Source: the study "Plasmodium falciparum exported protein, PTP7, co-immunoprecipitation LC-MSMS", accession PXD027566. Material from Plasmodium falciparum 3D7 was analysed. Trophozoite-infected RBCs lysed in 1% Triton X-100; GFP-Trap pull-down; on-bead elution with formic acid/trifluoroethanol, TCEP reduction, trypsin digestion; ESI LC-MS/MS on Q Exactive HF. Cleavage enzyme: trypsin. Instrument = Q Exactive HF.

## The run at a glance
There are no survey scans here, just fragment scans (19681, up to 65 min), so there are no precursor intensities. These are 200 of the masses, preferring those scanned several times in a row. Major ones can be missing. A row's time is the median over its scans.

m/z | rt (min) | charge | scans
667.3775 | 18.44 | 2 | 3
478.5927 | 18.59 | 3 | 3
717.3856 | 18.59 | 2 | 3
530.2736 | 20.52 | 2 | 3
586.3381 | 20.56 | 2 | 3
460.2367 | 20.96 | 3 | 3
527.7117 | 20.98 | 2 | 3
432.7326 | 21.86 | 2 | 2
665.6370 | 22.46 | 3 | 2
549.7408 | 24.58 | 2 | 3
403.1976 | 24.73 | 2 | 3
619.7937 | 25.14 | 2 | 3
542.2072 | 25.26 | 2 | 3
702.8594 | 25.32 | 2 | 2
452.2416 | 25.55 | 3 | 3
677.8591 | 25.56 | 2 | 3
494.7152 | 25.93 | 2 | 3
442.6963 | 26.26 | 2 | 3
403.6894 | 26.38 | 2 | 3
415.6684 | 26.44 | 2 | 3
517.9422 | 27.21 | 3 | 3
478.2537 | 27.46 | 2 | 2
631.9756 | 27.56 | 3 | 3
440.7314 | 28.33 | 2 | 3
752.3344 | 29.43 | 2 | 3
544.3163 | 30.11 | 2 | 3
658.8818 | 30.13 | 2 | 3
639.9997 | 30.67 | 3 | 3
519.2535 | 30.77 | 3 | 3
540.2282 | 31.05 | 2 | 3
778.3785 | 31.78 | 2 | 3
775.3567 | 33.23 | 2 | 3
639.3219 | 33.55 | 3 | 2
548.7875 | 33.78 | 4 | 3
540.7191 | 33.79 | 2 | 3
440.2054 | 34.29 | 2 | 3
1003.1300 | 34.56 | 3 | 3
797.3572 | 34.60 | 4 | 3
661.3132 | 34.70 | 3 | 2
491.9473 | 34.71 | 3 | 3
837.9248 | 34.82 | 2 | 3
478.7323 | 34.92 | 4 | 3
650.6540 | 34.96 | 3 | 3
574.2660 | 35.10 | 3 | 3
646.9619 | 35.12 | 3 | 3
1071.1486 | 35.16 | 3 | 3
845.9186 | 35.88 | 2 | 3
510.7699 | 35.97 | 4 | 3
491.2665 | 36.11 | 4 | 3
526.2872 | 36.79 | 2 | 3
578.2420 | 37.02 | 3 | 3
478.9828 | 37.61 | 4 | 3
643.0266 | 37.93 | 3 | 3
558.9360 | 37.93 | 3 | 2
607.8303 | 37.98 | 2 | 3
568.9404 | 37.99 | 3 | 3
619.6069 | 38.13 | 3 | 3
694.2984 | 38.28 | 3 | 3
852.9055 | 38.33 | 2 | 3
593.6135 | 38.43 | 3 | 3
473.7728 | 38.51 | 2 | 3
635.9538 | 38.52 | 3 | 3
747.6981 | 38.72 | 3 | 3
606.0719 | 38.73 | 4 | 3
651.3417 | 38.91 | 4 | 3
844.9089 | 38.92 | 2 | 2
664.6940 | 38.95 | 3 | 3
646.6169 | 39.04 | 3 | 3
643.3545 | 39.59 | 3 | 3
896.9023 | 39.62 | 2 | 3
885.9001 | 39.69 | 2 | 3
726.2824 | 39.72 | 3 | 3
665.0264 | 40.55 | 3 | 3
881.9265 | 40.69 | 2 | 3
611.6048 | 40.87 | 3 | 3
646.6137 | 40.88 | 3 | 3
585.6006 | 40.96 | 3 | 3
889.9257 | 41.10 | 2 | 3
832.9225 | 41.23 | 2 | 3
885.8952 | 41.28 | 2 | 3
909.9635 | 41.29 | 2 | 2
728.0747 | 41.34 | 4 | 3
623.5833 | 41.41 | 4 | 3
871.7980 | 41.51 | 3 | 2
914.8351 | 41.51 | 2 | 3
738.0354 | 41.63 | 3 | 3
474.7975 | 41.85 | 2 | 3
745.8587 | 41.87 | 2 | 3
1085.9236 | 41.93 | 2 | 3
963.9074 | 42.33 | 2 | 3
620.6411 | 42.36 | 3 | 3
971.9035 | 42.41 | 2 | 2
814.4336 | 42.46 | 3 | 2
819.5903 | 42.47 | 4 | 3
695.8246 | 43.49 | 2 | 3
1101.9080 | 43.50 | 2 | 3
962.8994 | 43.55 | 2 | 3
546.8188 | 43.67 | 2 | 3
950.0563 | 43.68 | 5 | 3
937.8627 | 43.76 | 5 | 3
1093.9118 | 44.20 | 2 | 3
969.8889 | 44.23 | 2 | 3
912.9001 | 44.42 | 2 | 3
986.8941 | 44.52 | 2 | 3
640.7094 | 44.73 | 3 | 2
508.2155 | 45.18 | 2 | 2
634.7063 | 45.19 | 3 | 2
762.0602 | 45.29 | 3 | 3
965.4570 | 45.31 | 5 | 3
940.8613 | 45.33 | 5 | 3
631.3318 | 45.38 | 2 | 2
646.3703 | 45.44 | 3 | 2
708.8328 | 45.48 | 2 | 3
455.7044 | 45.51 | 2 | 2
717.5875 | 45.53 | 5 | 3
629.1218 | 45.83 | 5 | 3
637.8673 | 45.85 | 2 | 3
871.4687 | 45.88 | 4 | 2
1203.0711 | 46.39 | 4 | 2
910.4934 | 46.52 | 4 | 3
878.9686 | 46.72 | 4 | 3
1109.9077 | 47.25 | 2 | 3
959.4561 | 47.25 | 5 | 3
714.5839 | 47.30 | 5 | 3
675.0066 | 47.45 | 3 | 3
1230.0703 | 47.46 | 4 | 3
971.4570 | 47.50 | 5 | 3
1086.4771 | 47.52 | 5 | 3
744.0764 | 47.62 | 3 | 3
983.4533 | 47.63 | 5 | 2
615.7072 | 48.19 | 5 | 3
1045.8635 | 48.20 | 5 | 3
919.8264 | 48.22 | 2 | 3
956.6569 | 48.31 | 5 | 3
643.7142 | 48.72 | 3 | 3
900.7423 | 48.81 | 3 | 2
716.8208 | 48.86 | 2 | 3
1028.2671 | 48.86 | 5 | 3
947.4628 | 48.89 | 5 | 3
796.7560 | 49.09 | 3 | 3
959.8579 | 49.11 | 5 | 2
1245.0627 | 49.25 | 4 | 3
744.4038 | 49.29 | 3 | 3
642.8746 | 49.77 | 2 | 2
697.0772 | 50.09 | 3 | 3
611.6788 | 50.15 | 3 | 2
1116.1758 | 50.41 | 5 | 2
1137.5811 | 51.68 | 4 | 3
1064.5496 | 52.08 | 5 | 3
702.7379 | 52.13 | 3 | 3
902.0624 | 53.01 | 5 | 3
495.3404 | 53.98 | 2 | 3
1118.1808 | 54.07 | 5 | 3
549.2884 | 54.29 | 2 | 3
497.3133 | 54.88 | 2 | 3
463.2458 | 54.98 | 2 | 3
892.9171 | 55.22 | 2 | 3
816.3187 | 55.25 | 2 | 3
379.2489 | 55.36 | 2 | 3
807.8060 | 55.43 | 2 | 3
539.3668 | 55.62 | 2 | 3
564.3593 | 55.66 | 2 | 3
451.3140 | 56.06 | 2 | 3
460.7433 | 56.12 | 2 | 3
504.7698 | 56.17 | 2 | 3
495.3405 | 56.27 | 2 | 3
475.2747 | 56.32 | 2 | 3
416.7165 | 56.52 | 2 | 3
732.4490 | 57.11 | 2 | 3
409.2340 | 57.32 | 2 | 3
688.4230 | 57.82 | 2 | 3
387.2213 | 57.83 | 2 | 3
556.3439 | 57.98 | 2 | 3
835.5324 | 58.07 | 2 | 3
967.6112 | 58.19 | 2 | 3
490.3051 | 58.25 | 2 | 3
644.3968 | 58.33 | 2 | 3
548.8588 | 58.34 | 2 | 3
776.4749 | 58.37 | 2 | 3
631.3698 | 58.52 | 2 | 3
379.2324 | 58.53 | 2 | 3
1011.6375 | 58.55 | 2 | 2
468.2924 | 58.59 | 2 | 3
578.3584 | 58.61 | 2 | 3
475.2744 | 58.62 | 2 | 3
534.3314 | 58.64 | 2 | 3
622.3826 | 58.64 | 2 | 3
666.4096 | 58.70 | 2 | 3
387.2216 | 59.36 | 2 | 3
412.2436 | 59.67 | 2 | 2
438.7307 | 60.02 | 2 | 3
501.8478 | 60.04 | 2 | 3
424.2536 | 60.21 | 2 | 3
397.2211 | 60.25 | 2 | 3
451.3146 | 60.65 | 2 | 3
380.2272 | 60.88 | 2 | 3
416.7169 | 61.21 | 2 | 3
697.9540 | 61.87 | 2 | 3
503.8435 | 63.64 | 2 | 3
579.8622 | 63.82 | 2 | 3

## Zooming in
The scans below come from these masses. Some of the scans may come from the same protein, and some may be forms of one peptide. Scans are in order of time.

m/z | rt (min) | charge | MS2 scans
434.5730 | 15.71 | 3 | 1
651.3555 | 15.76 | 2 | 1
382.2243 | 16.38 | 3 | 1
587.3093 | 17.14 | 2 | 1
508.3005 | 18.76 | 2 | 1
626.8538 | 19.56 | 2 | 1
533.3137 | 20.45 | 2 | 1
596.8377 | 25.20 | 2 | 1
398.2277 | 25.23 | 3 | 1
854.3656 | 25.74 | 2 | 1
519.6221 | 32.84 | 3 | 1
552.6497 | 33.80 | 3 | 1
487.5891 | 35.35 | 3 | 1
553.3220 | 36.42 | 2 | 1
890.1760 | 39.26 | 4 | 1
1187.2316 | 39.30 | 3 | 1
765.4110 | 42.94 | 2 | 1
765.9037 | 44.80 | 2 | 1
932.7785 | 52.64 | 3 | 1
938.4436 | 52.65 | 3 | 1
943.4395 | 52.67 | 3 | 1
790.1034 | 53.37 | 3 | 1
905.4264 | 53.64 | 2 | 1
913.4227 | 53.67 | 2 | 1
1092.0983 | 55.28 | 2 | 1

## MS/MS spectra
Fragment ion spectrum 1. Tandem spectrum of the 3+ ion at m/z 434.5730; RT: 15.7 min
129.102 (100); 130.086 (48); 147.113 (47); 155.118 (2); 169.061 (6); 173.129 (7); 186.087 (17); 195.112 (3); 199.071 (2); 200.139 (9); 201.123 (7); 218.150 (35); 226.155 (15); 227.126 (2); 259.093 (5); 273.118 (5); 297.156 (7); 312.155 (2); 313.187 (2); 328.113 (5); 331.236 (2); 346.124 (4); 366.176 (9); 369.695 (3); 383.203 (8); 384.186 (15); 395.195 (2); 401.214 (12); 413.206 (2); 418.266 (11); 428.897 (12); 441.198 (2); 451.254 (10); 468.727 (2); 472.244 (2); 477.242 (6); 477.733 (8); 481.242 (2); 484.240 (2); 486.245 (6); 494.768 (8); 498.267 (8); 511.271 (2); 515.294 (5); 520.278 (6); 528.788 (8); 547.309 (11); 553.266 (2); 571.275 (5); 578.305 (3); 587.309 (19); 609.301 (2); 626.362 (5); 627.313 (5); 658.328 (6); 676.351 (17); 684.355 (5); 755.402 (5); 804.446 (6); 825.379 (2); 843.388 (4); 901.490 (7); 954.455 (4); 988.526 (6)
Top hit: KGQSPKEESIAK, near certain
Source protein: Small ribosomal subunit protein uS2 (RPS2, Q8IJD4)
Annotated peaks: 147.113: y1 +K | 218.150: y2 +A | 331.236: y3 +I | 418.266: y4 +S | 547.309: y5 +E | 676.351: y6 +E | 804.446: y7 +K | 901.490: y8 +P | 451.254: y8^2 | 988.526: y9 +S | 494.768: y9^2 | 587.309: y11^2 +GQ | 401.214: b4 | 498.267: b5 +P | 626.362: b6 +K | 755.402: b7 +E | 486.245: b9^2 +ES | 578.305: b11^2 +IA | 129.102: y1-H2O | 130.086: y1-NH3 | 200.139: y2-H2O | 201.123: y2-NH3 | 297.156: b3-NH3 | 383.203: b4-H2O | 384.186: b4-NH3 | 481.242: b5-NH3 | 369.695: b7-NH3^2 | 954.455: b9-NH3 | 477.242: b9-H2O^2 | 477.733: b9-NH3^2 | 428.897: parent-NH3^3 | 186.087: internal GQ | 226.155: internal PK | 259.093: internal EE | 273.118: internal GQS | 313.187: internal SPK | 328.113: internal EES-H2O | 346.124: internal EES | 484.240: internal PKEE | 571.275: internal PKEES | 684.355: internal PKEESI

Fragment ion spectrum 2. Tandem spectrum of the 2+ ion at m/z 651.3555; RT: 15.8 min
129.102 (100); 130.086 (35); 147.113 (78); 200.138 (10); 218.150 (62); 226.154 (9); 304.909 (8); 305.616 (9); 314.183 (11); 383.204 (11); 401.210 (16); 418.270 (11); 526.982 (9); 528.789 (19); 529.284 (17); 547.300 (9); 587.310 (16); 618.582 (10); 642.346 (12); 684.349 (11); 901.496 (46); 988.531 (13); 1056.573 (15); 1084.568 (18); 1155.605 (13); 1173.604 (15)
The same neutral mass as scan 1, at another charge and at about the same time. Recurring here: that scan's b4, y1, y2, y4, y5, y8, y9 and y11^2.
Top hit: KGQSPKEESIAK, near certain
Source protein: Small ribosomal subunit protein uS2 (RPS2, Q8IJD4)
Annotated peaks: 147.113: y1 +K | 218.150: y2 +A | 418.270: y4 +SI | 547.300: y5 +E | 901.496: y8 +PKE | 988.531: y9 +S | 1173.604: y11 +GQ | 587.310: y11^2 | 314.183: b3 +KGQ | 401.210: b4 +S | 1084.568: b10 | 1155.605: b11 +A | 129.102: y1-H2O | 130.086: y1-NH3 | 200.138: y2-H2O | 383.204: b4-H2O | 1056.573: a10 | 642.346: parent-H2O^2 | 226.154: internal PK

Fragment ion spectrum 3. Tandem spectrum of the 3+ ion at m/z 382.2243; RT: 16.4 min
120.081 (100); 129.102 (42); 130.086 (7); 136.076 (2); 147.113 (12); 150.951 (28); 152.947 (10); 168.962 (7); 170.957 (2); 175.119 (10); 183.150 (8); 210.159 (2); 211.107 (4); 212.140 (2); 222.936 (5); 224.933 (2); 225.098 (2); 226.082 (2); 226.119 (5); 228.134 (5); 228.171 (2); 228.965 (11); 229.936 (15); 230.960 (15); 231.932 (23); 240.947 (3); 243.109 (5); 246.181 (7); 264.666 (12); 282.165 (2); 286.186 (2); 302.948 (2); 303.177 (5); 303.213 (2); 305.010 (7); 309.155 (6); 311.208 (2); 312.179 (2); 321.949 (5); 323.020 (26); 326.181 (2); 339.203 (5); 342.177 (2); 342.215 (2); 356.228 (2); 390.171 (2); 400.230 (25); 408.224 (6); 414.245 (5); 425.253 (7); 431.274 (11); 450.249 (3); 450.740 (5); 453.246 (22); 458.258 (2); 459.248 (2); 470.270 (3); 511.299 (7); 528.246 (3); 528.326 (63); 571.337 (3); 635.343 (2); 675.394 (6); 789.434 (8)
Top hit: KVQNFPQRK, near certain
Source protein: 60S ribosomal protein L35, putative (PF3D7_1124900, Q8IIB4)
Annotated peaks: 147.113: y1 +K | 303.213: y2 +R | 431.274: y3 +Q | 528.326: y4 +P | 264.666: y4^2 | 675.394: y5 +F | 789.434: y6 +N | 459.248: y7^2 +Q | 228.171: b2 +KV | 356.228: b3 +Q | 470.270: b4 +N | 129.102: y1-H2O | 130.086: y1-NH3 | 286.186: y2-NH3 | 414.245: y3-NH3 | 511.299: y4-NH3 | 450.740: y7-NH3^2 | 210.159: b2-H2O | 339.203: b3-NH3 | 453.246: b4-NH3 | 226.119: internal PQ | 228.134: internal VQ | 243.109: internal QN | 342.177: internal VQN | 120.081: immonium F

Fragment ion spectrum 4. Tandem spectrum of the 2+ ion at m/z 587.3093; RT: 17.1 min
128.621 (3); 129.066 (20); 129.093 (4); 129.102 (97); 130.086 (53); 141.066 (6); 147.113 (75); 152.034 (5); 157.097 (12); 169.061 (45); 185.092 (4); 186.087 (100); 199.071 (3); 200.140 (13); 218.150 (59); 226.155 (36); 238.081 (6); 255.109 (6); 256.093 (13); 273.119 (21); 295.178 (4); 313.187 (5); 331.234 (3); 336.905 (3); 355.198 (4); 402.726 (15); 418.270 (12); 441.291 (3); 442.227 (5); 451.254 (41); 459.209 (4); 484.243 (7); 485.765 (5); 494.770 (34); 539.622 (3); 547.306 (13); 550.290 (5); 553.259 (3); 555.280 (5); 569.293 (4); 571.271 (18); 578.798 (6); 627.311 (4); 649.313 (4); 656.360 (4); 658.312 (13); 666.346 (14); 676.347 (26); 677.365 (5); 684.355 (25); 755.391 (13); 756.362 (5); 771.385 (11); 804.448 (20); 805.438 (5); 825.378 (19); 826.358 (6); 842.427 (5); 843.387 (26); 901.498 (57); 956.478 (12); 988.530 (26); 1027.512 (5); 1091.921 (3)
Compared with scan 2, this peptide measures about 128.09 Da lighter. The peaks in common include that scan's y1, y2, y4, y5, y8 and y9. Moved by the same mass: that scan's b3 to 186.087 (b2 here), b4 to 273.119 (b3 here), b10 to 956.478 (b9 here), b11 to 1027.512 (b10 here).
Top hit: GQSPKEESIAK, near certain
Source protein: Small ribosomal subunit protein uS2 (RPS2, Q8IJD4)
Annotated peaks: 147.113: y1 +K | 218.150: y2 +A | 331.234: y3 +I | 418.270: y4 +S | 547.306: y5 +E | 676.347: y6 +E | 804.448: y7 +K | 402.726: y7^2 | 901.498: y8 +P | 451.254: y8^2 | 988.530: y9 +S | 494.770: y9^2 | 186.087: b2 +GQ | 273.119: b3 +S | 627.311: b6 +PKE | 756.362: b7 +E | 843.387: b8 +S | 956.478: b9 +I | 1027.512: b10 +A | 129.102: y1-H2O | 130.086: y1-NH3 | 200.140: y2-H2O | 485.765: y9-H2O^2 | 550.290: y10-NH3^2 | 169.061: b2-NH3 | 255.109: b3-H2O | 256.093: b3-NH3 | 825.378: b8-H2O | 826.358: b8-NH3 | 578.798: parent-NH3^2 | 157.097: internal SP-CO | 185.092: internal SP | 226.155: internal PK | 295.178: internal SPK-H2O | 313.187: internal SPK | 355.198: internal PKE | 442.227: internal SPKE | 459.209: internal EESI | 484.243: internal PKEE | 571.271: internal PKEES | 684.355: internal PKEESI

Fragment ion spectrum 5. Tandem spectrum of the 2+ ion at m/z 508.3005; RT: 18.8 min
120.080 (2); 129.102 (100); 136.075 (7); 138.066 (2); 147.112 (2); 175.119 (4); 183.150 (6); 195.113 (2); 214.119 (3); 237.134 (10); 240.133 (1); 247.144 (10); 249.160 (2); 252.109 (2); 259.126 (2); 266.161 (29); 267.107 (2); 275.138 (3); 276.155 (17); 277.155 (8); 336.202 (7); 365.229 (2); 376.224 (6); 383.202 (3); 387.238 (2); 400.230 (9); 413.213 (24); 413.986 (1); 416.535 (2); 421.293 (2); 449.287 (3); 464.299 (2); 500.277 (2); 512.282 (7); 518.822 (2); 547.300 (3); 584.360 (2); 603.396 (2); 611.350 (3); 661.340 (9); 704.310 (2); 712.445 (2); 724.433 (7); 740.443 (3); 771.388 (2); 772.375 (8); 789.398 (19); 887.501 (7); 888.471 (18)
Top hit: KYLVVHKE, near certain
Source protein: 60S ribosomal protein L35, putative (PF3D7_1124900, Q8IIB4)
Annotated peaks: 276.155: y2 +KE | 413.213: y3 +H | 512.282: y4 +V | 611.350: y5 +V | 724.433: y6 +L | 887.501: y7 +Y | 740.443: b6 | 259.126: y2-NH3 | 275.138: b2-NH3 | 387.238: b3-H2O | 712.445: a6 | 336.202: internal VVH | 365.229: internal VHK | 376.224: internal YLV | 449.287: internal LVVH | 464.299: internal VVHK | 136.075: immonium Y

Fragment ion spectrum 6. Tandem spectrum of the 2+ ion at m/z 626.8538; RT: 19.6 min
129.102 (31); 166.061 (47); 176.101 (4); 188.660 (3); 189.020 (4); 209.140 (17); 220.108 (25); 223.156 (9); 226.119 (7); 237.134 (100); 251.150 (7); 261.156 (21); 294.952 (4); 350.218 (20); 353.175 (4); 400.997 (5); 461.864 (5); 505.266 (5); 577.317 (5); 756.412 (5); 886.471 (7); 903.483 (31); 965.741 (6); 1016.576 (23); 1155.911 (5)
Top hit: VHIGTKNLENK, very likely
Source protein: Small ribosomal subunit protein uS2 (RPS2, Q8IJD4)
Annotated peaks: 261.156: y2 +NK | 903.483: y8 | 1016.576: y9 +I | 577.317: y10^2 +H | 237.134: b2 +VH | 350.218: b3 +I | 129.102: y1-H2O | 886.471: y8-NH3 | 209.140: a2 | 223.156: internal HI-CO | 251.150: internal HI

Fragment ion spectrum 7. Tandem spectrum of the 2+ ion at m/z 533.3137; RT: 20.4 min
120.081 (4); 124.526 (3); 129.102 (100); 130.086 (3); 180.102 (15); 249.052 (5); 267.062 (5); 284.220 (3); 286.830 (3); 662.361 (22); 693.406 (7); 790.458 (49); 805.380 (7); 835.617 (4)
Top hit: KFKPYNLR, very likely
Source protein: 60S ribosomal protein L35, putative (PF3D7_1124900, Q8IIB4)
Annotated peaks: 662.361: y5 | 790.458: y6 +K | 120.081: immonium F

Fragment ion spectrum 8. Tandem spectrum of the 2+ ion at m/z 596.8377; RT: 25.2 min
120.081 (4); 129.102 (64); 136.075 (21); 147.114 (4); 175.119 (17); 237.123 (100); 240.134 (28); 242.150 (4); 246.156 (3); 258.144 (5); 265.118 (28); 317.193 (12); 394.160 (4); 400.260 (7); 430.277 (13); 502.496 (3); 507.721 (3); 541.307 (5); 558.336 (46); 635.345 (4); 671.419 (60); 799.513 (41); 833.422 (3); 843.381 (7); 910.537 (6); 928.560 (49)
Top hit: TYEKLQLAAR, near certain
Source protein: Small ribosomal subunit protein uS2 (RPS2, Q8IJD4)
Annotated peaks: 175.119: y1 +R | 246.156: y2 +A | 317.193: y3 +A | 430.277: y4 +L | 558.336: y5 +Q | 671.419: y6 +L | 799.513: y7 +K | 400.260: y7^2 | 928.560: y8 +E | 265.118: b2 +TY | 394.160: b3 +E | 635.345: b5 +KL | 541.307: y5-NH3 | 910.537: y8-H2O | 237.123: a2 | 240.134: internal EK-H2O | 242.150: internal LQ | 258.144: internal EK | 136.075: immonium Y

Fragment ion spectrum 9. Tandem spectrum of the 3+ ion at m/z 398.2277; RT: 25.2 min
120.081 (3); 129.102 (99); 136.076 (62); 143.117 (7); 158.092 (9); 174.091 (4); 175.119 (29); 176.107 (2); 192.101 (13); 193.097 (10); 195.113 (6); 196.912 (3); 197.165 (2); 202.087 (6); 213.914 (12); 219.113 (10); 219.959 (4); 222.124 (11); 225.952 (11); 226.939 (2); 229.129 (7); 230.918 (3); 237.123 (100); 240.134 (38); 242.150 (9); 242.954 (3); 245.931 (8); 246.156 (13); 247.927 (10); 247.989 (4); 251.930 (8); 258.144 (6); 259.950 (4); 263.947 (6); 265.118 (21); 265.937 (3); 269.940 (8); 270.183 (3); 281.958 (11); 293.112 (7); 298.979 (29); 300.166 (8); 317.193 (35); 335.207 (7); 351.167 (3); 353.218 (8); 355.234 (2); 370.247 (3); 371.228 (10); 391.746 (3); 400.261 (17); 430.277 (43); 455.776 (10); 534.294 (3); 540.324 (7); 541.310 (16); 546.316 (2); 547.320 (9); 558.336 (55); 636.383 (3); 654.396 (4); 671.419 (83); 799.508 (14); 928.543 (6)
Same neutral mass as scan 8, at another charge and at about the same time. Shared peaks include scan 8's y1, y2, y3, y4, y5, y6, y7 and y7^2.
Top hit: TYEKLQLAAR, near certain
Source protein: Small ribosomal subunit protein uS2 (RPS2, Q8IJD4)
Annotated peaks: 175.119: y1 +R | 246.156: y2 +A | 317.193: y3 +A | 430.277: y4 +L | 558.336: y5 +Q | 671.419: y6 +L | 799.508: y7 +K | 400.261: y7^2 | 546.316: y9^2 +YE | 265.118: b2 +TY | 158.092: y1-NH3 | 229.129: y2-NH3 | 300.166: y3-NH3 | 541.310: y5-NH3 | 654.396: y6-NH3 | 391.746: y7-NH3^2 | 455.776: y8-H2O^2 | 237.123: a2 | 240.134: internal EK-H2O | 242.150: internal LQ | 258.144: internal EK | 293.112: internal YE | 353.218: internal EKL-H2O | 355.234: internal LQL | 370.247: internal KLQ | 371.228: internal EKL | 534.294: internal YEKL | 136.076: immonium Y

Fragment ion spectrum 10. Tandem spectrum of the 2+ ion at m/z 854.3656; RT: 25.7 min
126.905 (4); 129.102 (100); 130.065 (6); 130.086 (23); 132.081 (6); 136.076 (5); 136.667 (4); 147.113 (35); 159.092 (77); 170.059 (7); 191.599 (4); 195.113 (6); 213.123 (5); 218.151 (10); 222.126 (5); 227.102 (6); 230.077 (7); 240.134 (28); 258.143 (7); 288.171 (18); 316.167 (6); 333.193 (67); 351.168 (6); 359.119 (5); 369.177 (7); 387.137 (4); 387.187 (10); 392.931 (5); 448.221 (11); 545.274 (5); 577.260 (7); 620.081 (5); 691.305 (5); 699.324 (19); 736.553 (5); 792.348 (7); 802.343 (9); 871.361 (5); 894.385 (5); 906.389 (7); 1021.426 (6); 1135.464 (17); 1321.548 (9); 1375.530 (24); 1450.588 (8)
Top hit: KEEWNDNTNEDWK, near certain
Source protein: Small ribosomal subunit protein uS2 (RPS2, Q8IJD4)
Annotated peaks: 147.113: y1 +K | 333.193: y2 +W | 448.221: y3 +D | 577.260: y4 +E | 691.305: y5 +N | 792.348: y6 +T | 906.389: y7 +N | 1021.426: y8 +D | 1135.464: y9 +N | 1321.548: y10 +W | 1450.588: y11 +E | 258.143: b2 +KE | 387.187: b3 +E | 802.343: b6 +WND | 1375.530: b11 | 129.102: y1-H2O | 130.086: y1-NH3 | 316.167: y2-NH3 | 240.134: b2-H2O | 369.177: b3-H2O | 230.077: internal ND | 359.119: internal NED | 159.092: immonium W

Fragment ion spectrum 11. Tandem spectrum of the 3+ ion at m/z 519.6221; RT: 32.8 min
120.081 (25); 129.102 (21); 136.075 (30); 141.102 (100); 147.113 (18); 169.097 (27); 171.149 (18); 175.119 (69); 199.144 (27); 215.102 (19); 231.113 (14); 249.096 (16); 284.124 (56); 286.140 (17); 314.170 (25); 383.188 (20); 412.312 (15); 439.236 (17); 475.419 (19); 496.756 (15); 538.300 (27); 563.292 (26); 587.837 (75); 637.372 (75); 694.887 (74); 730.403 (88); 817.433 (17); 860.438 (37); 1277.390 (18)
Top hit: PADVVVVSARPFGSR, near certain
Source protein: Small ribosomal subunit protein uS2 (RPS2, Q8IJD4)
Annotated peaks: 175.119: y1 +R | 563.292: y5 | 439.236: y8^2 +SAR | 538.300: y10^2 +VV | 587.837: y11^2 +V | 637.372: y12^2 +V | 694.887: y13^2 +D | 730.403: y14^2 +A | 169.097: b2 +PA | 284.124: b3 +D | 383.188: b4 +V | 860.438: y8-NH3 | 141.102: a2 | 171.149: internal VV-CO | 199.144: internal VV | 215.102: internal DV | 286.140: internal ADV | 314.170: internal DVV | 120.081: immonium F

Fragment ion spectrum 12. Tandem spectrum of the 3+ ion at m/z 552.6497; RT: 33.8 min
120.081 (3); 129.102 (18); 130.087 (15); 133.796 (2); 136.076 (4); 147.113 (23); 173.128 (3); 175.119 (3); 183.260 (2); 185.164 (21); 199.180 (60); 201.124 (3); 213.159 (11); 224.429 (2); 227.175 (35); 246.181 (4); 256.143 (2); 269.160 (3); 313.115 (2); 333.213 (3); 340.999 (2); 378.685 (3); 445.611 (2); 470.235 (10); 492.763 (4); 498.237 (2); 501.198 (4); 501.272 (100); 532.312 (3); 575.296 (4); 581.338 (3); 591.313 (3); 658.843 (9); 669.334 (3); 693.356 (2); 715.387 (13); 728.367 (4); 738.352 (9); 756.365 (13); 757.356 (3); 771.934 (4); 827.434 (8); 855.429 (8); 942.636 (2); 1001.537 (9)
Top hit: LLIVTDPRTDAQSVK, near certain
Source protein: Small ribosomal subunit protein uS2 (RPS2, Q8IJD4)
Annotated peaks: 147.113: y1 +K | 246.181: y2 +V | 333.213: y3 +S | 532.312: y5 +AQ | 1001.537: y9 | 501.272: y9^2 | 658.843: y12^2 +VTD | 715.387: y13^2 +I | 771.934: y14^2 +L | 227.175: b2 +LL | 129.102: y1-H2O | 130.087: y1-NH3 | 492.763: y9-NH3^2 | 199.180: a2 | 173.128: internal VT-CO | 185.164: internal IV-CO | 201.124: internal VT | 213.159: internal IV | 470.235: internal TDPR | 669.334: internal PRTDAQ

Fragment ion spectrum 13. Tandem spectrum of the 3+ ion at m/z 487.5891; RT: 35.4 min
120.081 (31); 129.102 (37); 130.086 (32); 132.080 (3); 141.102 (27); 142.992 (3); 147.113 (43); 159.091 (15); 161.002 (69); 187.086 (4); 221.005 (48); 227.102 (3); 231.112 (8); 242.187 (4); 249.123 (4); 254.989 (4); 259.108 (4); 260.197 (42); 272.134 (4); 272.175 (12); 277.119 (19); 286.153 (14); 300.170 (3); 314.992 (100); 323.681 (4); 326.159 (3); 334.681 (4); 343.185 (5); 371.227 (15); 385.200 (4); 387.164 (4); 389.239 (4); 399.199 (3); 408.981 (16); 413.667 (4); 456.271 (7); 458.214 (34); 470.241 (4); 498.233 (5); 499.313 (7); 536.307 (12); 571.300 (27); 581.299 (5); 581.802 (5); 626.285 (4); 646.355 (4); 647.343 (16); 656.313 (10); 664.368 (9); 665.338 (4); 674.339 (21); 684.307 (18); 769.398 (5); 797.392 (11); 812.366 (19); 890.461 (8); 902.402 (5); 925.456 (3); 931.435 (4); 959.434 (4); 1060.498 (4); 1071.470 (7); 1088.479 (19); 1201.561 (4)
Top hit: LWRDPEQFELK, near certain
Source protein: Small ribosomal subunit protein uS2 (RPS2, Q8IJD4)
Annotated peaks: 147.113: y1 +K | 260.197: y2 +L | 389.239: y3 +E | 536.307: y4 +F | 664.368: y5 +Q | 890.461: y7 +PE | 581.299: y9^2 +RD | 674.339: y10^2 +W | 300.170: b2 +LW | 456.271: b3 +R | 571.300: b4 +D | 286.153: b4^2 | 334.681: b5^2 +P | 797.392: b6 +E | 399.199: b6^2 | 925.456: b7 +Q | 1201.561: b9 +FE | 129.102: y1-H2O | 130.086: y1-NH3 | 242.187: y2-H2O | 371.227: y3-H2O | 646.355: y5-H2O | 647.343: y5-NH3 | 323.681: y5-H2O^2 | 665.338: y10-H2O^2 | 272.175: a2 | 769.398: a6 | 458.214: internal WRD | 498.233: internal RDPE | 120.081: immonium F | 159.091: immonium W | 581.802: y9^2 iso1

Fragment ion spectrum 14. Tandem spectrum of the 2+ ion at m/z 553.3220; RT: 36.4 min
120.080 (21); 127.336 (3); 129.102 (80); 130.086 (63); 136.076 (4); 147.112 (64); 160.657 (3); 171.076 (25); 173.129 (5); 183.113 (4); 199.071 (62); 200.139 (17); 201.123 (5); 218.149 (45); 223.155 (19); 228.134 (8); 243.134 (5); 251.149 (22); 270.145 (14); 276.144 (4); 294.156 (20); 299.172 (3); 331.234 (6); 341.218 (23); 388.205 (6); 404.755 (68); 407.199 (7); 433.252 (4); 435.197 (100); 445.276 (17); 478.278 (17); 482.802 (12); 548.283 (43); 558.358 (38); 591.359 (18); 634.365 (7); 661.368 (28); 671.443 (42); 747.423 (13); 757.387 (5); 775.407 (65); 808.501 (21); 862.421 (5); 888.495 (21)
Top hit: [+26.0157]-DGVHIINLAK, very likely
Source protein: Small ribosomal subunit protein uS2 (RPS2, Q8IJD4)
Annotated peaks: 147.112: y1 +K | 218.149: y2 +A | 331.234: y3 +L | 445.276: y4 +N | 558.358: y5 +I | 671.443: y6 +I | 808.501: y7 +H | 404.755: y7^2 | 482.802: y9^2 +GV | 199.071: b2 +[+26.0157]-DG | 435.197: b4 +VH | 548.283: b5 +I | 661.368: b6 +I | 775.407: b7 +N | 388.205: b7^2 | 888.495: b8 +L | 129.102: y1-H2O | 130.086: y1-NH3 | 200.139: y2-H2O | 201.123: y2-NH3 | 171.076: a2 | 270.145: a3 | 407.199: a4 | 223.155: internal HI-CO | 228.134: internal IN | 251.149: internal HI | 294.156: internal GVH | 299.172: internal NLA | 341.218: internal IIN | 478.278: internal HIIN

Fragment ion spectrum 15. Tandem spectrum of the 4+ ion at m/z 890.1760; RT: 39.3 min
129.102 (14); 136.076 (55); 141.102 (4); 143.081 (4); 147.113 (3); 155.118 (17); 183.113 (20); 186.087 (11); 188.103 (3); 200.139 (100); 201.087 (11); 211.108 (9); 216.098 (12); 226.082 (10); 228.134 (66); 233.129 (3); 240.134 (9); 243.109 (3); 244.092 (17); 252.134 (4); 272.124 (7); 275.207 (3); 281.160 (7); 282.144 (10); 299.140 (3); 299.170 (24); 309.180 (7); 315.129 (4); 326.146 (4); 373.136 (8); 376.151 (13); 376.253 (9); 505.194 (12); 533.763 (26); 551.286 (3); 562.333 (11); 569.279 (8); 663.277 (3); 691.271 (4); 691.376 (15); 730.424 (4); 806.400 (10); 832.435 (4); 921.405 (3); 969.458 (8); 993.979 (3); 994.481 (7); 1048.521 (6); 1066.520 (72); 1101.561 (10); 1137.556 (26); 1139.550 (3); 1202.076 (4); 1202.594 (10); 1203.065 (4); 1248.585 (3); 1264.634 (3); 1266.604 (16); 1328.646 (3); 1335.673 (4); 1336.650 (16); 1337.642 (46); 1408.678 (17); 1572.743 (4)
Top hit: NLANEENTPTAPHLIENQYAAEAPYDEWTKK, near certain
Source protein: Small ribosomal subunit protein uS2 (RPS2, Q8IJD4)
Annotated peaks: 147.113: y1 +K | 275.207: y2 +K | 376.253: y3 +T | 562.333: y4 +W | 691.376: y5 +E | 806.400: y6 +D | 969.458: y7 +Y | 1066.520: y8 +P | 533.763: y8^2 | 1137.556: y9 +A | 569.279: y9^2 | 1266.604: y10 +E | 1337.642: y11 +A | 1408.678: y12 +A | 1202.076: y20^2 | 1336.650: y23^2 +PTA | 228.134: b2 +NL | 299.170: b3 +A | 993.979: b18^2 | 129.102: y1-H2O | 1248.585: y10-H2O | 211.108: b2-NH3 | 281.160: b3-H2O | 282.144: b3-NH3 | 200.139: a2 | 143.081: internal AA | 186.087: internal AN | 188.103: internal NT-CO | 201.087: internal AE | 216.098: internal NT | 226.082: internal NE-H2O | 243.109: internal NQ | 244.092: internal NE | 272.124: internal AAE | 315.129: internal ANE | 373.136: internal NEE | 376.151: internal PYD | 505.194: internal PYDE | 691.271: internal PYDEW | 136.076: immonium Y | 994.481: b18^2 iso1

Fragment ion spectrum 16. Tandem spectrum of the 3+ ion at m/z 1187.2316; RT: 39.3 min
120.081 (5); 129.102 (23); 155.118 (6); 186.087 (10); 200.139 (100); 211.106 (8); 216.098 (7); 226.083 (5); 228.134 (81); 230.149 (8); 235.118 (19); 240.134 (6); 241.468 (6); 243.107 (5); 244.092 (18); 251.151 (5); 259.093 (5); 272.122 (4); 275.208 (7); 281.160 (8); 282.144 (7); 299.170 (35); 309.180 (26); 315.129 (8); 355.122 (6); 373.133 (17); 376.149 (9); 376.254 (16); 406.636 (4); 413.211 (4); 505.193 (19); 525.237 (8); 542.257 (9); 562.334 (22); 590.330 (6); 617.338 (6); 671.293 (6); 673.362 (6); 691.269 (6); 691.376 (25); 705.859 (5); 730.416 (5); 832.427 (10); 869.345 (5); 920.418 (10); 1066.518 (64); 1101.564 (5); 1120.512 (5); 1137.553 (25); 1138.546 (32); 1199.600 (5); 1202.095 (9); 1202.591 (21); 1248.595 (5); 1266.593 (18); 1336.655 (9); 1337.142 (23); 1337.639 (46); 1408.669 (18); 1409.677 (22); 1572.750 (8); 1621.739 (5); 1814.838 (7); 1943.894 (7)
Top hit: NLANEENTPTAPHLIEN[+0.9840]QYAAEAPYDEWTKK at M+1, toss-up; alternatively NLANEENTPTAPHLIENQ[+0.9840]YAAEAPYDEWTKK at M+1, long shot; alternatively NLANEENTPTAPHLIENQYAAEAPYDEWTKK at M+2, long shot
The extra dalton could be deamidation or an isotope peak.
Source protein: Small ribosomal subunit protein uS2 (RPS2, Q8IJD4)
Annotated peaks, taking the likeliest candidate: 275.208: y2 +KK | 376.254: y3 +T | 562.334: y4 +W | 691.376: y5 +E | 1066.518: y8 +PYD | 1137.553: y9 +A | 1266.593: y10 +E | 1337.639: y11 +A | 1408.669: y12 +A | 1814.838: y15 +N[+0.9840]QY | 1202.591: y20^2 | 1337.142: y23^2 +PTA | 228.134: b2 +NL | 299.170: b3 +A | 413.211: b4 +N | 542.257: b5 +E | 671.293: b6 +E | 129.102: y1-H2O | 673.362: y5-H2O | 1120.512: y9-NH3 | 1248.595: y10-H2O | 1621.739: y28-H2O^2 | 211.106: b2-NH3 | 281.160: b3-H2O | 282.144: b3-NH3 | 525.237: b5-NH3 | 200.139: a2 | 186.087: internal AN | 216.098: internal NT | 226.083: internal NE-H2O | 230.149: internal TK | 235.118: internal PH | 244.092: internal NE | 251.151: internal HL | 259.093: internal EE | 272.122: internal AAE | 315.129: internal ANE | 355.122: internal NEE-H2O | 373.133: internal NEE | 376.149: internal PYD | 505.193: internal PYDE | 590.330: internal PHLIE | 617.338: internal PTAPHL | 691.269: internal PYDEW | 1409.677: y12 iso1

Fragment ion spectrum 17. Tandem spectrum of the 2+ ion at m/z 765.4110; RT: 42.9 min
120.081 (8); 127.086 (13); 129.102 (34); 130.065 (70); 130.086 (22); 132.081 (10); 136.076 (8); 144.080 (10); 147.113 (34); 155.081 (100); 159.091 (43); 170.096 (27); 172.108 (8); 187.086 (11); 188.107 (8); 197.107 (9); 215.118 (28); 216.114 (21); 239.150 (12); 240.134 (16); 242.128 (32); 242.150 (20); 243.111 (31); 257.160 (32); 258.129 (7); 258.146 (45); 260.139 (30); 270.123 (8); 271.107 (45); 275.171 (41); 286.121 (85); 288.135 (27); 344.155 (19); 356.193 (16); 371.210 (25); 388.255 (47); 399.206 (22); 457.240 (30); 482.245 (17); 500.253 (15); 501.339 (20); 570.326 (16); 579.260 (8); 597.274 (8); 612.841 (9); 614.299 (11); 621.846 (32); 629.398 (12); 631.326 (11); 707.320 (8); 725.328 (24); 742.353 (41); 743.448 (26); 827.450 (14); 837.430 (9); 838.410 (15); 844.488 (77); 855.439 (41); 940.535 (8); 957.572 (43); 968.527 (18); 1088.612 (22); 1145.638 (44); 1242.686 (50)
Top hit: WTPGMLTNQIIQK, near certain
Source protein: Small ribosomal subunit protein uS2 (RPS2, Q8IJD4)
Annotated peaks: 147.113: y1 +K | 275.171: y2 +Q | 388.255: y3 +I | 501.339: y4 +I | 629.398: y5 +Q | 844.488: y7 +TN | 957.572: y8 +L | 1088.612: y9 +M | 1145.638: y10 +G | 1242.686: y11 +P | 621.846: y11^2 | 288.135: b2 +WT | 129.102: y1-H2O | 130.086: y1-NH3 | 257.160: y2-H2O | 258.146: y2-NH3 | 612.841: y11-H2O^2 | 270.123: b2-H2O | 260.139: a2 | 286.121: internal PGM | 344.155: internal TNQ | 356.193: internal NQI | 399.206: internal PGML | 457.240: internal LTNQ | 500.253: internal PGMLT | 614.299: internal PGMLTN | 159.091: immonium W

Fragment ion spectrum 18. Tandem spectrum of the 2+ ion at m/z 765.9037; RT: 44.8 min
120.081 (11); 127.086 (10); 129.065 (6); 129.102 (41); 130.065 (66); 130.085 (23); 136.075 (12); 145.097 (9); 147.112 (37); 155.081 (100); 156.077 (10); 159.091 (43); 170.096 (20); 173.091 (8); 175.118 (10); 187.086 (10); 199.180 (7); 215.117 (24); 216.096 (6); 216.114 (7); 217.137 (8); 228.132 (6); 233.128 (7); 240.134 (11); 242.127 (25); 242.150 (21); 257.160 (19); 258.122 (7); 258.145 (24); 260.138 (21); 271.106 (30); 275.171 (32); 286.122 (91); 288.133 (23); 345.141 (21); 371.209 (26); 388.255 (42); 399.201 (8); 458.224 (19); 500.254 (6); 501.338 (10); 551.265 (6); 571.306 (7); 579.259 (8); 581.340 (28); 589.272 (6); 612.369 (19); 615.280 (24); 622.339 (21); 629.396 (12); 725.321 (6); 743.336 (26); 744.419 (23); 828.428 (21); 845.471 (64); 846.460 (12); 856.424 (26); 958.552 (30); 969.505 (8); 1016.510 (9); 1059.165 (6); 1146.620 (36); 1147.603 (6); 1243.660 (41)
Relative to scan 17, the neutral mass is about 0.99 Da heavier. The peaks in common include scan 17's b2, y1, y2, y3, y4 and y5. Moved by the same mass, divided by the ion's charge: scan 17's y7 to 845.471, y8 to 958.552, y10 to 1146.620, y11 to 1243.660, y11^2 to 622.339.
Top hit: WTPGMLTN[+0.9840]QIIQK, near certain
Source protein: Small ribosomal subunit protein uS2 (RPS2, Q8IJD4)
Annotated peaks: 147.112: y1 +K | 275.171: y2 +Q | 388.255: y3 +I | 501.338: y4 +I | 629.396: y5 +Q | 744.419: y6 +N[+0.9840] | 845.471: y7 +T | 958.552: y8 +L | 1146.620: y10 +GM | 1243.660: y11 +P | 622.339: y11^2 | 288.133: b2 +WT | 129.102: y1-H2O | 130.085: y1-NH3 | 257.160: y2-H2O | 258.145: y2-NH3 | 612.369: y5-NH3 | 260.138: a2 | 286.122: internal PGM | 345.141: internal TN[+0.9840]Q | 458.224: internal LTN[+0.9840]Q | 500.254: internal PGMLT | 615.280: internal PGMLTN[+0.9840] | 159.091: immonium W

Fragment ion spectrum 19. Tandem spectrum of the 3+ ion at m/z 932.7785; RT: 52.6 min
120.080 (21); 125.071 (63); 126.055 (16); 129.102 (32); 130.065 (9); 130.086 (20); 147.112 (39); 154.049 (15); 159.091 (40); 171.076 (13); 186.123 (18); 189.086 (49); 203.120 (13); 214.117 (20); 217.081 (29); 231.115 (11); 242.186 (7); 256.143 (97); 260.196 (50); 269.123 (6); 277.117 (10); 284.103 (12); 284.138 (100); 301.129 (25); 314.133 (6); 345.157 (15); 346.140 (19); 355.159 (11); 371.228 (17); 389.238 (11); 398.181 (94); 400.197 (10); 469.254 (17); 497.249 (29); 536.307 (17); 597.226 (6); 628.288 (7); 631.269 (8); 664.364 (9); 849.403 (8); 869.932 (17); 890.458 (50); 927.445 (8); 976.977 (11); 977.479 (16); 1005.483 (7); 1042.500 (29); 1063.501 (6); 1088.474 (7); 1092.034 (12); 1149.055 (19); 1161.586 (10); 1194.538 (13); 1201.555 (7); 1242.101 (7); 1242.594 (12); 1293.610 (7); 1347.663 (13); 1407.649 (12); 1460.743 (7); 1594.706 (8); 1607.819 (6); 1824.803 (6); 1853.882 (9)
Compared with scan 13, the neutral mass is about 1335.57 Da heavier. The peaks in common include that scan's y1, y2, y3, y4, y5 and y7.
Top hit: SEPWNVMVDMFLWRDPEQFELK, near certain
Source protein: Small ribosomal subunit protein uS2 (RPS2, Q8IJD4)
Annotated peaks: 147.112: y1 +K | 260.196: y2 +L | 389.238: y3 +E | 536.307: y4 +F | 664.364: y5 +Q | 890.458: y7 +PE | 1005.483: y8 +D | 1161.586: y9 +R | 1347.663: y10 +W | 1460.743: y11 +L | 1607.819: y12 +F | 869.932: y13^2 +M | 1853.882: y14 +D | 927.445: y14^2 | 976.977: y15^2 +V | 1042.500: y16^2 +M | 1092.034: y17^2 +V | 1149.055: y18^2 +N | 1242.101: y19^2 +W | 217.081: b2 +SE | 314.133: b3 +P | 129.102: y1-H2O | 130.086: y1-NH3 | 242.186: y2-H2O | 371.228: y3-H2O | 597.226: b5-NH3 | 189.086: a2 | 345.157: internal NVM | 346.140: internal MVD | 355.159: internal PEQ | 398.181: internal PWN | 400.197: internal WNV | 497.249: internal PWNV | 628.288: internal PWNVM | 631.269: internal PEQFE | 120.080: immonium F | 159.091: immonium W | 977.479: y15^2 iso1 | 1242.594: y19^2 iso1

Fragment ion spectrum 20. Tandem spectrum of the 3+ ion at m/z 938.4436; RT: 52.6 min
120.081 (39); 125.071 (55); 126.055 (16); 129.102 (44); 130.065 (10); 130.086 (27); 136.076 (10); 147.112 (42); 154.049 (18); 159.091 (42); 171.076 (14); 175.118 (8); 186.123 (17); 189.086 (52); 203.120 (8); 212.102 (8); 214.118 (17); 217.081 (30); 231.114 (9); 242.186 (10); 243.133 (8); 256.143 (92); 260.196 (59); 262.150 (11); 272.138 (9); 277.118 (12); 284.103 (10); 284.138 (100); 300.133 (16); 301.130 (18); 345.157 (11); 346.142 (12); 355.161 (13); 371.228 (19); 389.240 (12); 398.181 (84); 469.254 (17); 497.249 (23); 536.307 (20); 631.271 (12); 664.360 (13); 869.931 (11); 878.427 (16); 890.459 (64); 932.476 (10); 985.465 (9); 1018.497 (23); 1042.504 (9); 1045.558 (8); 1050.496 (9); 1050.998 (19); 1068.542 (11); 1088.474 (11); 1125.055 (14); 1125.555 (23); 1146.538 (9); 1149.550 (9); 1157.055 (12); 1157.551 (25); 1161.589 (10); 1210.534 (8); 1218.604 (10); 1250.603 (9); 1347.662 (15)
Top hit: SEPWNVM[+15.9949]VDMFLWRDPEQFELK at M+1, very likely; alternatively SEPWNVMVDM[+15.9949]FLWRDPEQFELK at M+1, long shot
Positional isomers that this scan does not fully resolve.
Source protein: Small ribosomal subunit protein uS2 (RPS2, Q8IJD4)
Annotated peaks, taking the likeliest candidate: 147.112: y1 +K | 260.196: y2 +L | 389.240: y3 +E | 536.307: y4 +F | 664.360: y5 +Q | 890.459: y7 +PE | 1161.589: y9 +RD | 1347.662: y10 +W | 869.931: y13^2 +MFL | 1050.496: y16^2 +M[+15.9949]VD | 1157.055: y18^2 +NV | 217.081: b2 +SE | 129.102: y1-H2O | 130.086: y1-NH3 | 242.186: y2-H2O | 371.228: y3-H2O | 1018.497: y16-CH4SO^2 | 1125.055: y18-CH4SO^2 | 189.086: a2 | 346.142: internal VDM | 355.161: internal PEQ | 398.181: internal PWN | 497.249: internal PWNV | 631.271: internal PEQFE | 120.081: immonium F | 159.091: immonium W | 1050.998: y16^2 iso1 | 1125.555: y18-CH4SO^2 iso1 | 1157.551: y18^2 iso1

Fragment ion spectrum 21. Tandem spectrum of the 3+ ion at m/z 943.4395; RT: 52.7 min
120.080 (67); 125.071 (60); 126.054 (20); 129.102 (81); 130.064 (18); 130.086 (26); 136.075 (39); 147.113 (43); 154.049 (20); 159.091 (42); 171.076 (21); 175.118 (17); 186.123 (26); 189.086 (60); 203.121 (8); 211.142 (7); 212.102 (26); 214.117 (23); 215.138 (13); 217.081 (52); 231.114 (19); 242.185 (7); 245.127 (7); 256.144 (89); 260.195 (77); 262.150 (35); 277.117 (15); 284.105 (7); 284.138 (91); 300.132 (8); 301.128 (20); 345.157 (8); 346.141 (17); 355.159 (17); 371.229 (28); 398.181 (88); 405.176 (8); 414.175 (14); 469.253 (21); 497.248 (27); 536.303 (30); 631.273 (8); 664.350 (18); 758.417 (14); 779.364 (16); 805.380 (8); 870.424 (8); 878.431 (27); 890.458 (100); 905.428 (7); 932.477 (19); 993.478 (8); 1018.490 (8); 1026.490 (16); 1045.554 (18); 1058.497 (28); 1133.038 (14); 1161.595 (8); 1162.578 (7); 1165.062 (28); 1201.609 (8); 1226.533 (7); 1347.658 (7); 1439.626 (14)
Compared with scan 19, this peptide measures about 31.98 Da heavier. The peaks in common include that scan's b2, y1, y2, y4, y7, y9 and y10. Shifted by that mass, divided by the ion's charge: that scan's y16^2 to 1058.497, y18^2 to 1165.062.
Top hit: SEPWNVM[+15.9949]VDM[+15.9949]FLWRDPEQFELK, very likely
Source protein: Small ribosomal subunit protein uS2 (RPS2, Q8IJD4)
Annotated peaks: 147.113: y1 +K | 260.195: y2 +L | 536.303: y4 +FE | 890.458: y7 +PEQ | 1161.595: y9 +RD | 1347.658: y10 +W | 1058.497: y16^2 | 1165.062: y18^2 +NV | 217.081: b2 +SE | 129.102: y1-H2O | 130.086: y1-NH3 | 242.185: y2-H2O | 371.229: y3-H2O | 1026.490: y16-CH4SO^2 | 189.086: a2 | 355.159: internal PEQ | 398.181: internal PWN | 405.176: internal EQF | 497.248: internal PWNV | 631.273: internal PEQFE | 120.080: immonium F | 159.091: immonium W

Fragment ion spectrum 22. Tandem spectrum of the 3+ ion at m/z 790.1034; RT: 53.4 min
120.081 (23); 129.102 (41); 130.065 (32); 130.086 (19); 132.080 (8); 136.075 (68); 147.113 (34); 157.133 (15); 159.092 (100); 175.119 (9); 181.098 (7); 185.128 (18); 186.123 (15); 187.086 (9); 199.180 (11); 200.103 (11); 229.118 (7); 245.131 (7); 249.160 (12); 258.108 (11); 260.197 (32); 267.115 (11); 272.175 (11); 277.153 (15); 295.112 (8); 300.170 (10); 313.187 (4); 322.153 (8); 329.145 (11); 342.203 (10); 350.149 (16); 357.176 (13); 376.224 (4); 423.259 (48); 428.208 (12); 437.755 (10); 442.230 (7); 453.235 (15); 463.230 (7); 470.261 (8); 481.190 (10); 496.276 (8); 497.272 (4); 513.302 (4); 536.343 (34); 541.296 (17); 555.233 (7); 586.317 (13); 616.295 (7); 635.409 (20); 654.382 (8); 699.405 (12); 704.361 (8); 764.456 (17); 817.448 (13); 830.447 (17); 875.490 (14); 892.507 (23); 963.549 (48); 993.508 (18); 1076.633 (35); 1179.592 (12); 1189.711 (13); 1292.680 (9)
Top hit: GKESIALMYWLLAQEVLYLK, near certain
Source protein: Small ribosomal subunit protein uS2 (RPS2, Q8IJD4)
Annotated peaks: 147.113: y1 +K | 260.197: y2 +L | 423.259: y3 +Y | 536.343: y4 +L | 635.409: y5 +V | 764.456: y6 +E | 892.507: y7 +Q | 963.549: y8 +A | 1076.633: y9 +L | 1189.711: y10 +L | 186.123: b2 +GK | 586.317: b6 | 699.405: b7 +L | 830.447: b8 +M | 993.508: b9 +Y | 1179.592: b10 +W | 1292.680: b11 +L | 129.102: y1-H2O | 130.086: y1-NH3 | 875.490: y7-NH3 | 437.755: y7-H2O^2 | 497.272: b5-H2O | 157.133: internal IA-CO | 185.128: internal IA | 200.103: internal AQ | 229.118: internal EV | 245.131: internal LM | 249.160: internal LY-CO | 258.108: internal QE | 267.115: internal MY-CO | 272.175: internal WL-CO | 277.153: internal LY | 295.112: internal MY | 300.170: internal WL | 313.187: internal LAQ | 322.153: internal YW-CO | 329.145: internal AQE | 342.203: internal EVL | 350.149: internal YW | 357.176: internal QEV | 376.224: internal VLY | 442.230: internal LAQE | 463.230: internal YWL | 470.261: internal QEVL | 481.190: internal MYW | 136.075: immonium Y | 159.092: immonium W

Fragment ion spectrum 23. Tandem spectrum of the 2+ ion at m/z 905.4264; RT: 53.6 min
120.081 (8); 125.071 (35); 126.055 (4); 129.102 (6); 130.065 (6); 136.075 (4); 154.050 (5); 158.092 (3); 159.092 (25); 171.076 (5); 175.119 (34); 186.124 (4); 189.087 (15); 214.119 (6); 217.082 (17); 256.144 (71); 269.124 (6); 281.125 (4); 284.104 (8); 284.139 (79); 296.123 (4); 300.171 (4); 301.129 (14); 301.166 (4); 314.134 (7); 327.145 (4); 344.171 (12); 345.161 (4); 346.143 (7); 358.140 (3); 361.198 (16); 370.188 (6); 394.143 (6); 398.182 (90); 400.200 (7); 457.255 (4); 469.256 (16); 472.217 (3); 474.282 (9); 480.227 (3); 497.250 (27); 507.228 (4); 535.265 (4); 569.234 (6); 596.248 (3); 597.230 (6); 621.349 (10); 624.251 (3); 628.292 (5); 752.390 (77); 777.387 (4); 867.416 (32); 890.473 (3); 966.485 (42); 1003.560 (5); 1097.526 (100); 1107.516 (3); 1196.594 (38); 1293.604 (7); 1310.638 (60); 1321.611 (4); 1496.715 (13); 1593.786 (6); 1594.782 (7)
Relative to scan 19, the neutral mass is about 986.48 Da lighter. Recurring here: that scan's b2 and b3. Shifted by that mass: that scan's y12 to 621.349 (y4 here), y14 to 867.416 (y6 here).
Top hit: SEPWNVMVDMFLWR, near certain
Source protein: Small ribosomal subunit protein uS2 (RPS2, Q8IJD4)
Annotated peaks: 175.119: y1 +R | 361.198: y2 +W | 474.282: y3 +L | 621.349: y4 +F | 752.390: y5 +M | 867.416: y6 +D | 966.485: y7 +V | 1097.526: y8 +M | 1196.594: y9 +V | 1310.638: y10 +N | 1496.715: y11 +W | 217.082: b2 +SE | 314.134: b3 +P | 158.092: y1-NH3 | 344.171: y2-NH3 | 457.255: y3-NH3 | 1293.604: y10-NH3 | 296.123: b3-H2O | 596.248: b5-H2O | 597.230: b5-NH3 | 189.087: a2 | 186.124: internal NV-CO | 214.119: internal NV | 256.144: internal PW-CO | 284.139: internal PW | 300.171: internal LW | 301.129: internal WN | 345.161: internal NVM | 346.143: internal MVD | 394.143: internal DMF | 398.182: internal PWN | 400.200: internal WNV | 497.250: internal PWNV | 507.228: internal DMFL | 628.292: internal PWNVM | 120.081: immonium F | 159.092: immonium W

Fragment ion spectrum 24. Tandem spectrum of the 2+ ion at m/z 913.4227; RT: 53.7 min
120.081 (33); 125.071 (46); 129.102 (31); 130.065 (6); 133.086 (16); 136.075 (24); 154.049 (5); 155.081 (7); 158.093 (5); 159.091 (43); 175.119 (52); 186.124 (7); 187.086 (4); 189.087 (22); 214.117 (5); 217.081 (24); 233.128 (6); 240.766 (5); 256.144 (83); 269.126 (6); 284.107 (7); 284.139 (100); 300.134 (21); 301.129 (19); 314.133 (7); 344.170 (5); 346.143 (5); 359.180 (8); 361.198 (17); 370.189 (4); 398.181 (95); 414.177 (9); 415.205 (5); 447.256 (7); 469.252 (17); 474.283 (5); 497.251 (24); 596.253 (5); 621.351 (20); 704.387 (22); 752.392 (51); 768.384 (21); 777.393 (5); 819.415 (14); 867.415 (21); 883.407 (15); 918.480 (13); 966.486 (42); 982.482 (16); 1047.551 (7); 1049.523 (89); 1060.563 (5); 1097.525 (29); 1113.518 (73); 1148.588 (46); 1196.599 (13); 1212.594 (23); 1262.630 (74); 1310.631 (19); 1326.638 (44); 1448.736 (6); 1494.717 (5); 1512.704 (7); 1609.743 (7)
Against scan 23, this peptide measures about 15.99 Da heavier. The peaks in common include scan 23's b3, y1, y2, y3, y4, y5, y6 and y7. Moved by the same mass: scan 23's y8 to 1113.518, y9 to 1212.594, y10 to 1326.638, y11 to 1512.704.
Top hit: SEPWNVM[+15.9949]VDMFLWR, very likely; alternatively SEPWNVMVDM[+15.9949]FLWR, long shot
Positional isomers that this scan does not fully resolve.
Source protein: Small ribosomal subunit protein uS2 (RPS2, Q8IJD4)
Annotated peaks, taking the likeliest candidate: 175.119: y1 +R | 361.198: y2 +W | 474.283: y3 +L | 621.351: y4 +F | 752.392: y5 +M | 867.415: y6 +D | 966.486: y7 +V | 1113.518: y8 +M[+15.9949] | 1212.594: y9 +V | 1326.638: y10 +N | 1512.704: y11 +W | 1609.743: y12 +P | 217.081: b2 +SE | 314.133: b3 +P | 158.093: y1-NH3 | 344.170: y2-NH3 | 1049.523: y8-CH4SO | 1148.588: y9-CH4SO | 1262.630: y10-CH4SO | 1494.717: y11-H2O | 596.253: b5-H2O | 189.087: a2 | 346.143: internal VDM | 398.181: internal PWN | 497.251: internal PWNV | 120.081: immonium F | 159.091: immonium W

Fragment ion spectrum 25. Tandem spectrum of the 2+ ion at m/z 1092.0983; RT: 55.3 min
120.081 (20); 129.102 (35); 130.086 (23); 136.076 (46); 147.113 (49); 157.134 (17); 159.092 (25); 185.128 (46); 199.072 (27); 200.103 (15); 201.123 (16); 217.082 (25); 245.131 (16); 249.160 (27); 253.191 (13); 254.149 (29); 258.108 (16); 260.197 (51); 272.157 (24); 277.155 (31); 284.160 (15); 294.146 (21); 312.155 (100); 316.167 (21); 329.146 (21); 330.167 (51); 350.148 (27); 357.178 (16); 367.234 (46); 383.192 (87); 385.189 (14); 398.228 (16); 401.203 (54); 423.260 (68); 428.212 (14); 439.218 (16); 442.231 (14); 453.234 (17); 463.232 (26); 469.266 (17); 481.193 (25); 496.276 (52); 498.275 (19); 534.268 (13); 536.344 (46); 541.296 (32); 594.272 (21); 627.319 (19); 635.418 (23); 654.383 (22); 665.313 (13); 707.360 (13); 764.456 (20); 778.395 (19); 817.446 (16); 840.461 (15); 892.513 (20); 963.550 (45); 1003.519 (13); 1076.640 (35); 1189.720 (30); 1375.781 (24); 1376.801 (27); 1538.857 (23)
Relative to scan 22, the neutral mass is about 185.11 Da lighter. Recurring here: that scan's y3, y4, y5, y6, y7, y8, y9 and y10. Moved by the same mass: that scan's b6 to 401.203 (b4 here).
Top hit: ESIALMYWLLAQEVLYLK, near certain
Source protein: Small ribosomal subunit protein uS2 (RPS2, Q8IJD4)
Annotated peaks: 147.113: y1 +K | 260.197: y2 +L | 423.260: y3 +Y | 536.344: y4 +L | 635.418: y5 +V | 764.456: y6 +E | 892.513: y7 +Q | 963.550: y8 +A | 1076.640: y9 +L | 1189.720: y10 +L | 1538.857: y12 +YW | 217.082: b2 +ES | 330.167: b3 +I | 401.203: b4 +A | 129.102: y1-H2O | 130.086: y1-NH3 | 199.072: b2-H2O | 312.155: b3-H2O | 383.192: b4-H2O | 496.276: b5-H2O | 627.319: b6-H2O | 157.134: internal IA-CO | 185.128: internal IA | 200.103: internal AQ | 201.123: internal SI | 245.131: internal LM | 249.160: internal LY-CO | 258.108: internal QE | 277.155: internal LY | 316.167: internal ALM | 329.146: internal AQE | 350.148: internal YW | 357.178: internal QEV | 428.212: internal AQEV | 442.231: internal LAQE | 463.232: internal YWL | 481.193: internal MYW | 594.272: internal LMYW | 136.076: immonium Y | 159.092: immonium W

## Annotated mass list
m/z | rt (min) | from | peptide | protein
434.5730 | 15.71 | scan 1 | KGQSPKEESIAK | RPS2
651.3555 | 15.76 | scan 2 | KGQSPKEESIAK | RPS2
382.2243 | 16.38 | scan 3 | KVQNFPQRK | 60S ribosomal protein L35, putative (Q8IIB4)
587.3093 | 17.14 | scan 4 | GQSPKEESIAK | RPS2
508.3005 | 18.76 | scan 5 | KYLVVHKE | 60S ribosomal protein L35, putative (Q8IIB4)
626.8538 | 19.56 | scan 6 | VHIGTKNLENK | RPS2
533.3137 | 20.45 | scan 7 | KFKPYNLR | 60S ribosomal protein L35, putative (Q8IIB4)
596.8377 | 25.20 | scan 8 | TYEKLQLAAR | RPS2
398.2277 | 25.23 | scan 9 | TYEKLQLAAR | RPS2
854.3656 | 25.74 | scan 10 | KEEWNDNTNEDWK | RPS2
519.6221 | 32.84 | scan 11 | PADVVVVSARPFGSR | RPS2
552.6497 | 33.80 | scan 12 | LLIVTDPRTDAQSVK | RPS2
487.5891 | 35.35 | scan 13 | LWRDPEQFELK | RPS2
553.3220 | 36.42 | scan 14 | [+26.0157]-DGVHIINLAK | RPS2
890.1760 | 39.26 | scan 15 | NLANEENTPTAPHLIENQYAAEAPYDEWTKK | RPS2
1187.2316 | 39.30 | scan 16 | NLANEENTPTAPHLIEN[+0.9840]QYAAEAPYDEWTKK at M+1 (uncertain) | RPS2
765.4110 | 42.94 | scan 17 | WTPGMLTNQIIQK | RPS2
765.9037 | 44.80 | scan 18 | WTPGMLTN[+0.9840]QIIQK | RPS2
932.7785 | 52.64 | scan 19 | SEPWNVMVDMFLWRDPEQFELK | RPS2
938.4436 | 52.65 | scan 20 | SEPWNVM[+15.9949]VDMFLWRDPEQFELK at M+1 (site uncertain) | RPS2
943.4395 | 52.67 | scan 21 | SEPWNVM[+15.9949]VDM[+15.9949]FLWRDPEQFELK | RPS2
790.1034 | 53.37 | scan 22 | GKESIALMYWLLAQEVLYLK | RPS2
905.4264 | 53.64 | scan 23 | SEPWNVMVDMFLWR | RPS2
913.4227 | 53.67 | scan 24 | SEPWNVM[+15.9949]VDMFLWR (site uncertain) | RPS2
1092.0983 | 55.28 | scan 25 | ESIALMYWLLAQEVLYLK | RPS2

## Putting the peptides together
- Scans 1, 2, 4, 6, 8, 9, 10, 11, 12, 13, 14, 15, 16, 17, 18, 19, 20, 21, 22, 23, 24 and 25: 15 peptides of Small ribosomal subunit protein uS2 (RPS2, Q8IJD4). These scans cover residues 5-16, 22-32, 43-62, 70-84, 102-114, 120-134, 166-185 and 191-255 of its 263 residues.
- Scans 3, 5 and 7: 3 peptides of 60S ribosomal protein L35, putative (PF3D7_1124900, Q8IIB4). These scans cover residues 76-83 and 109-124 of its 124 residues.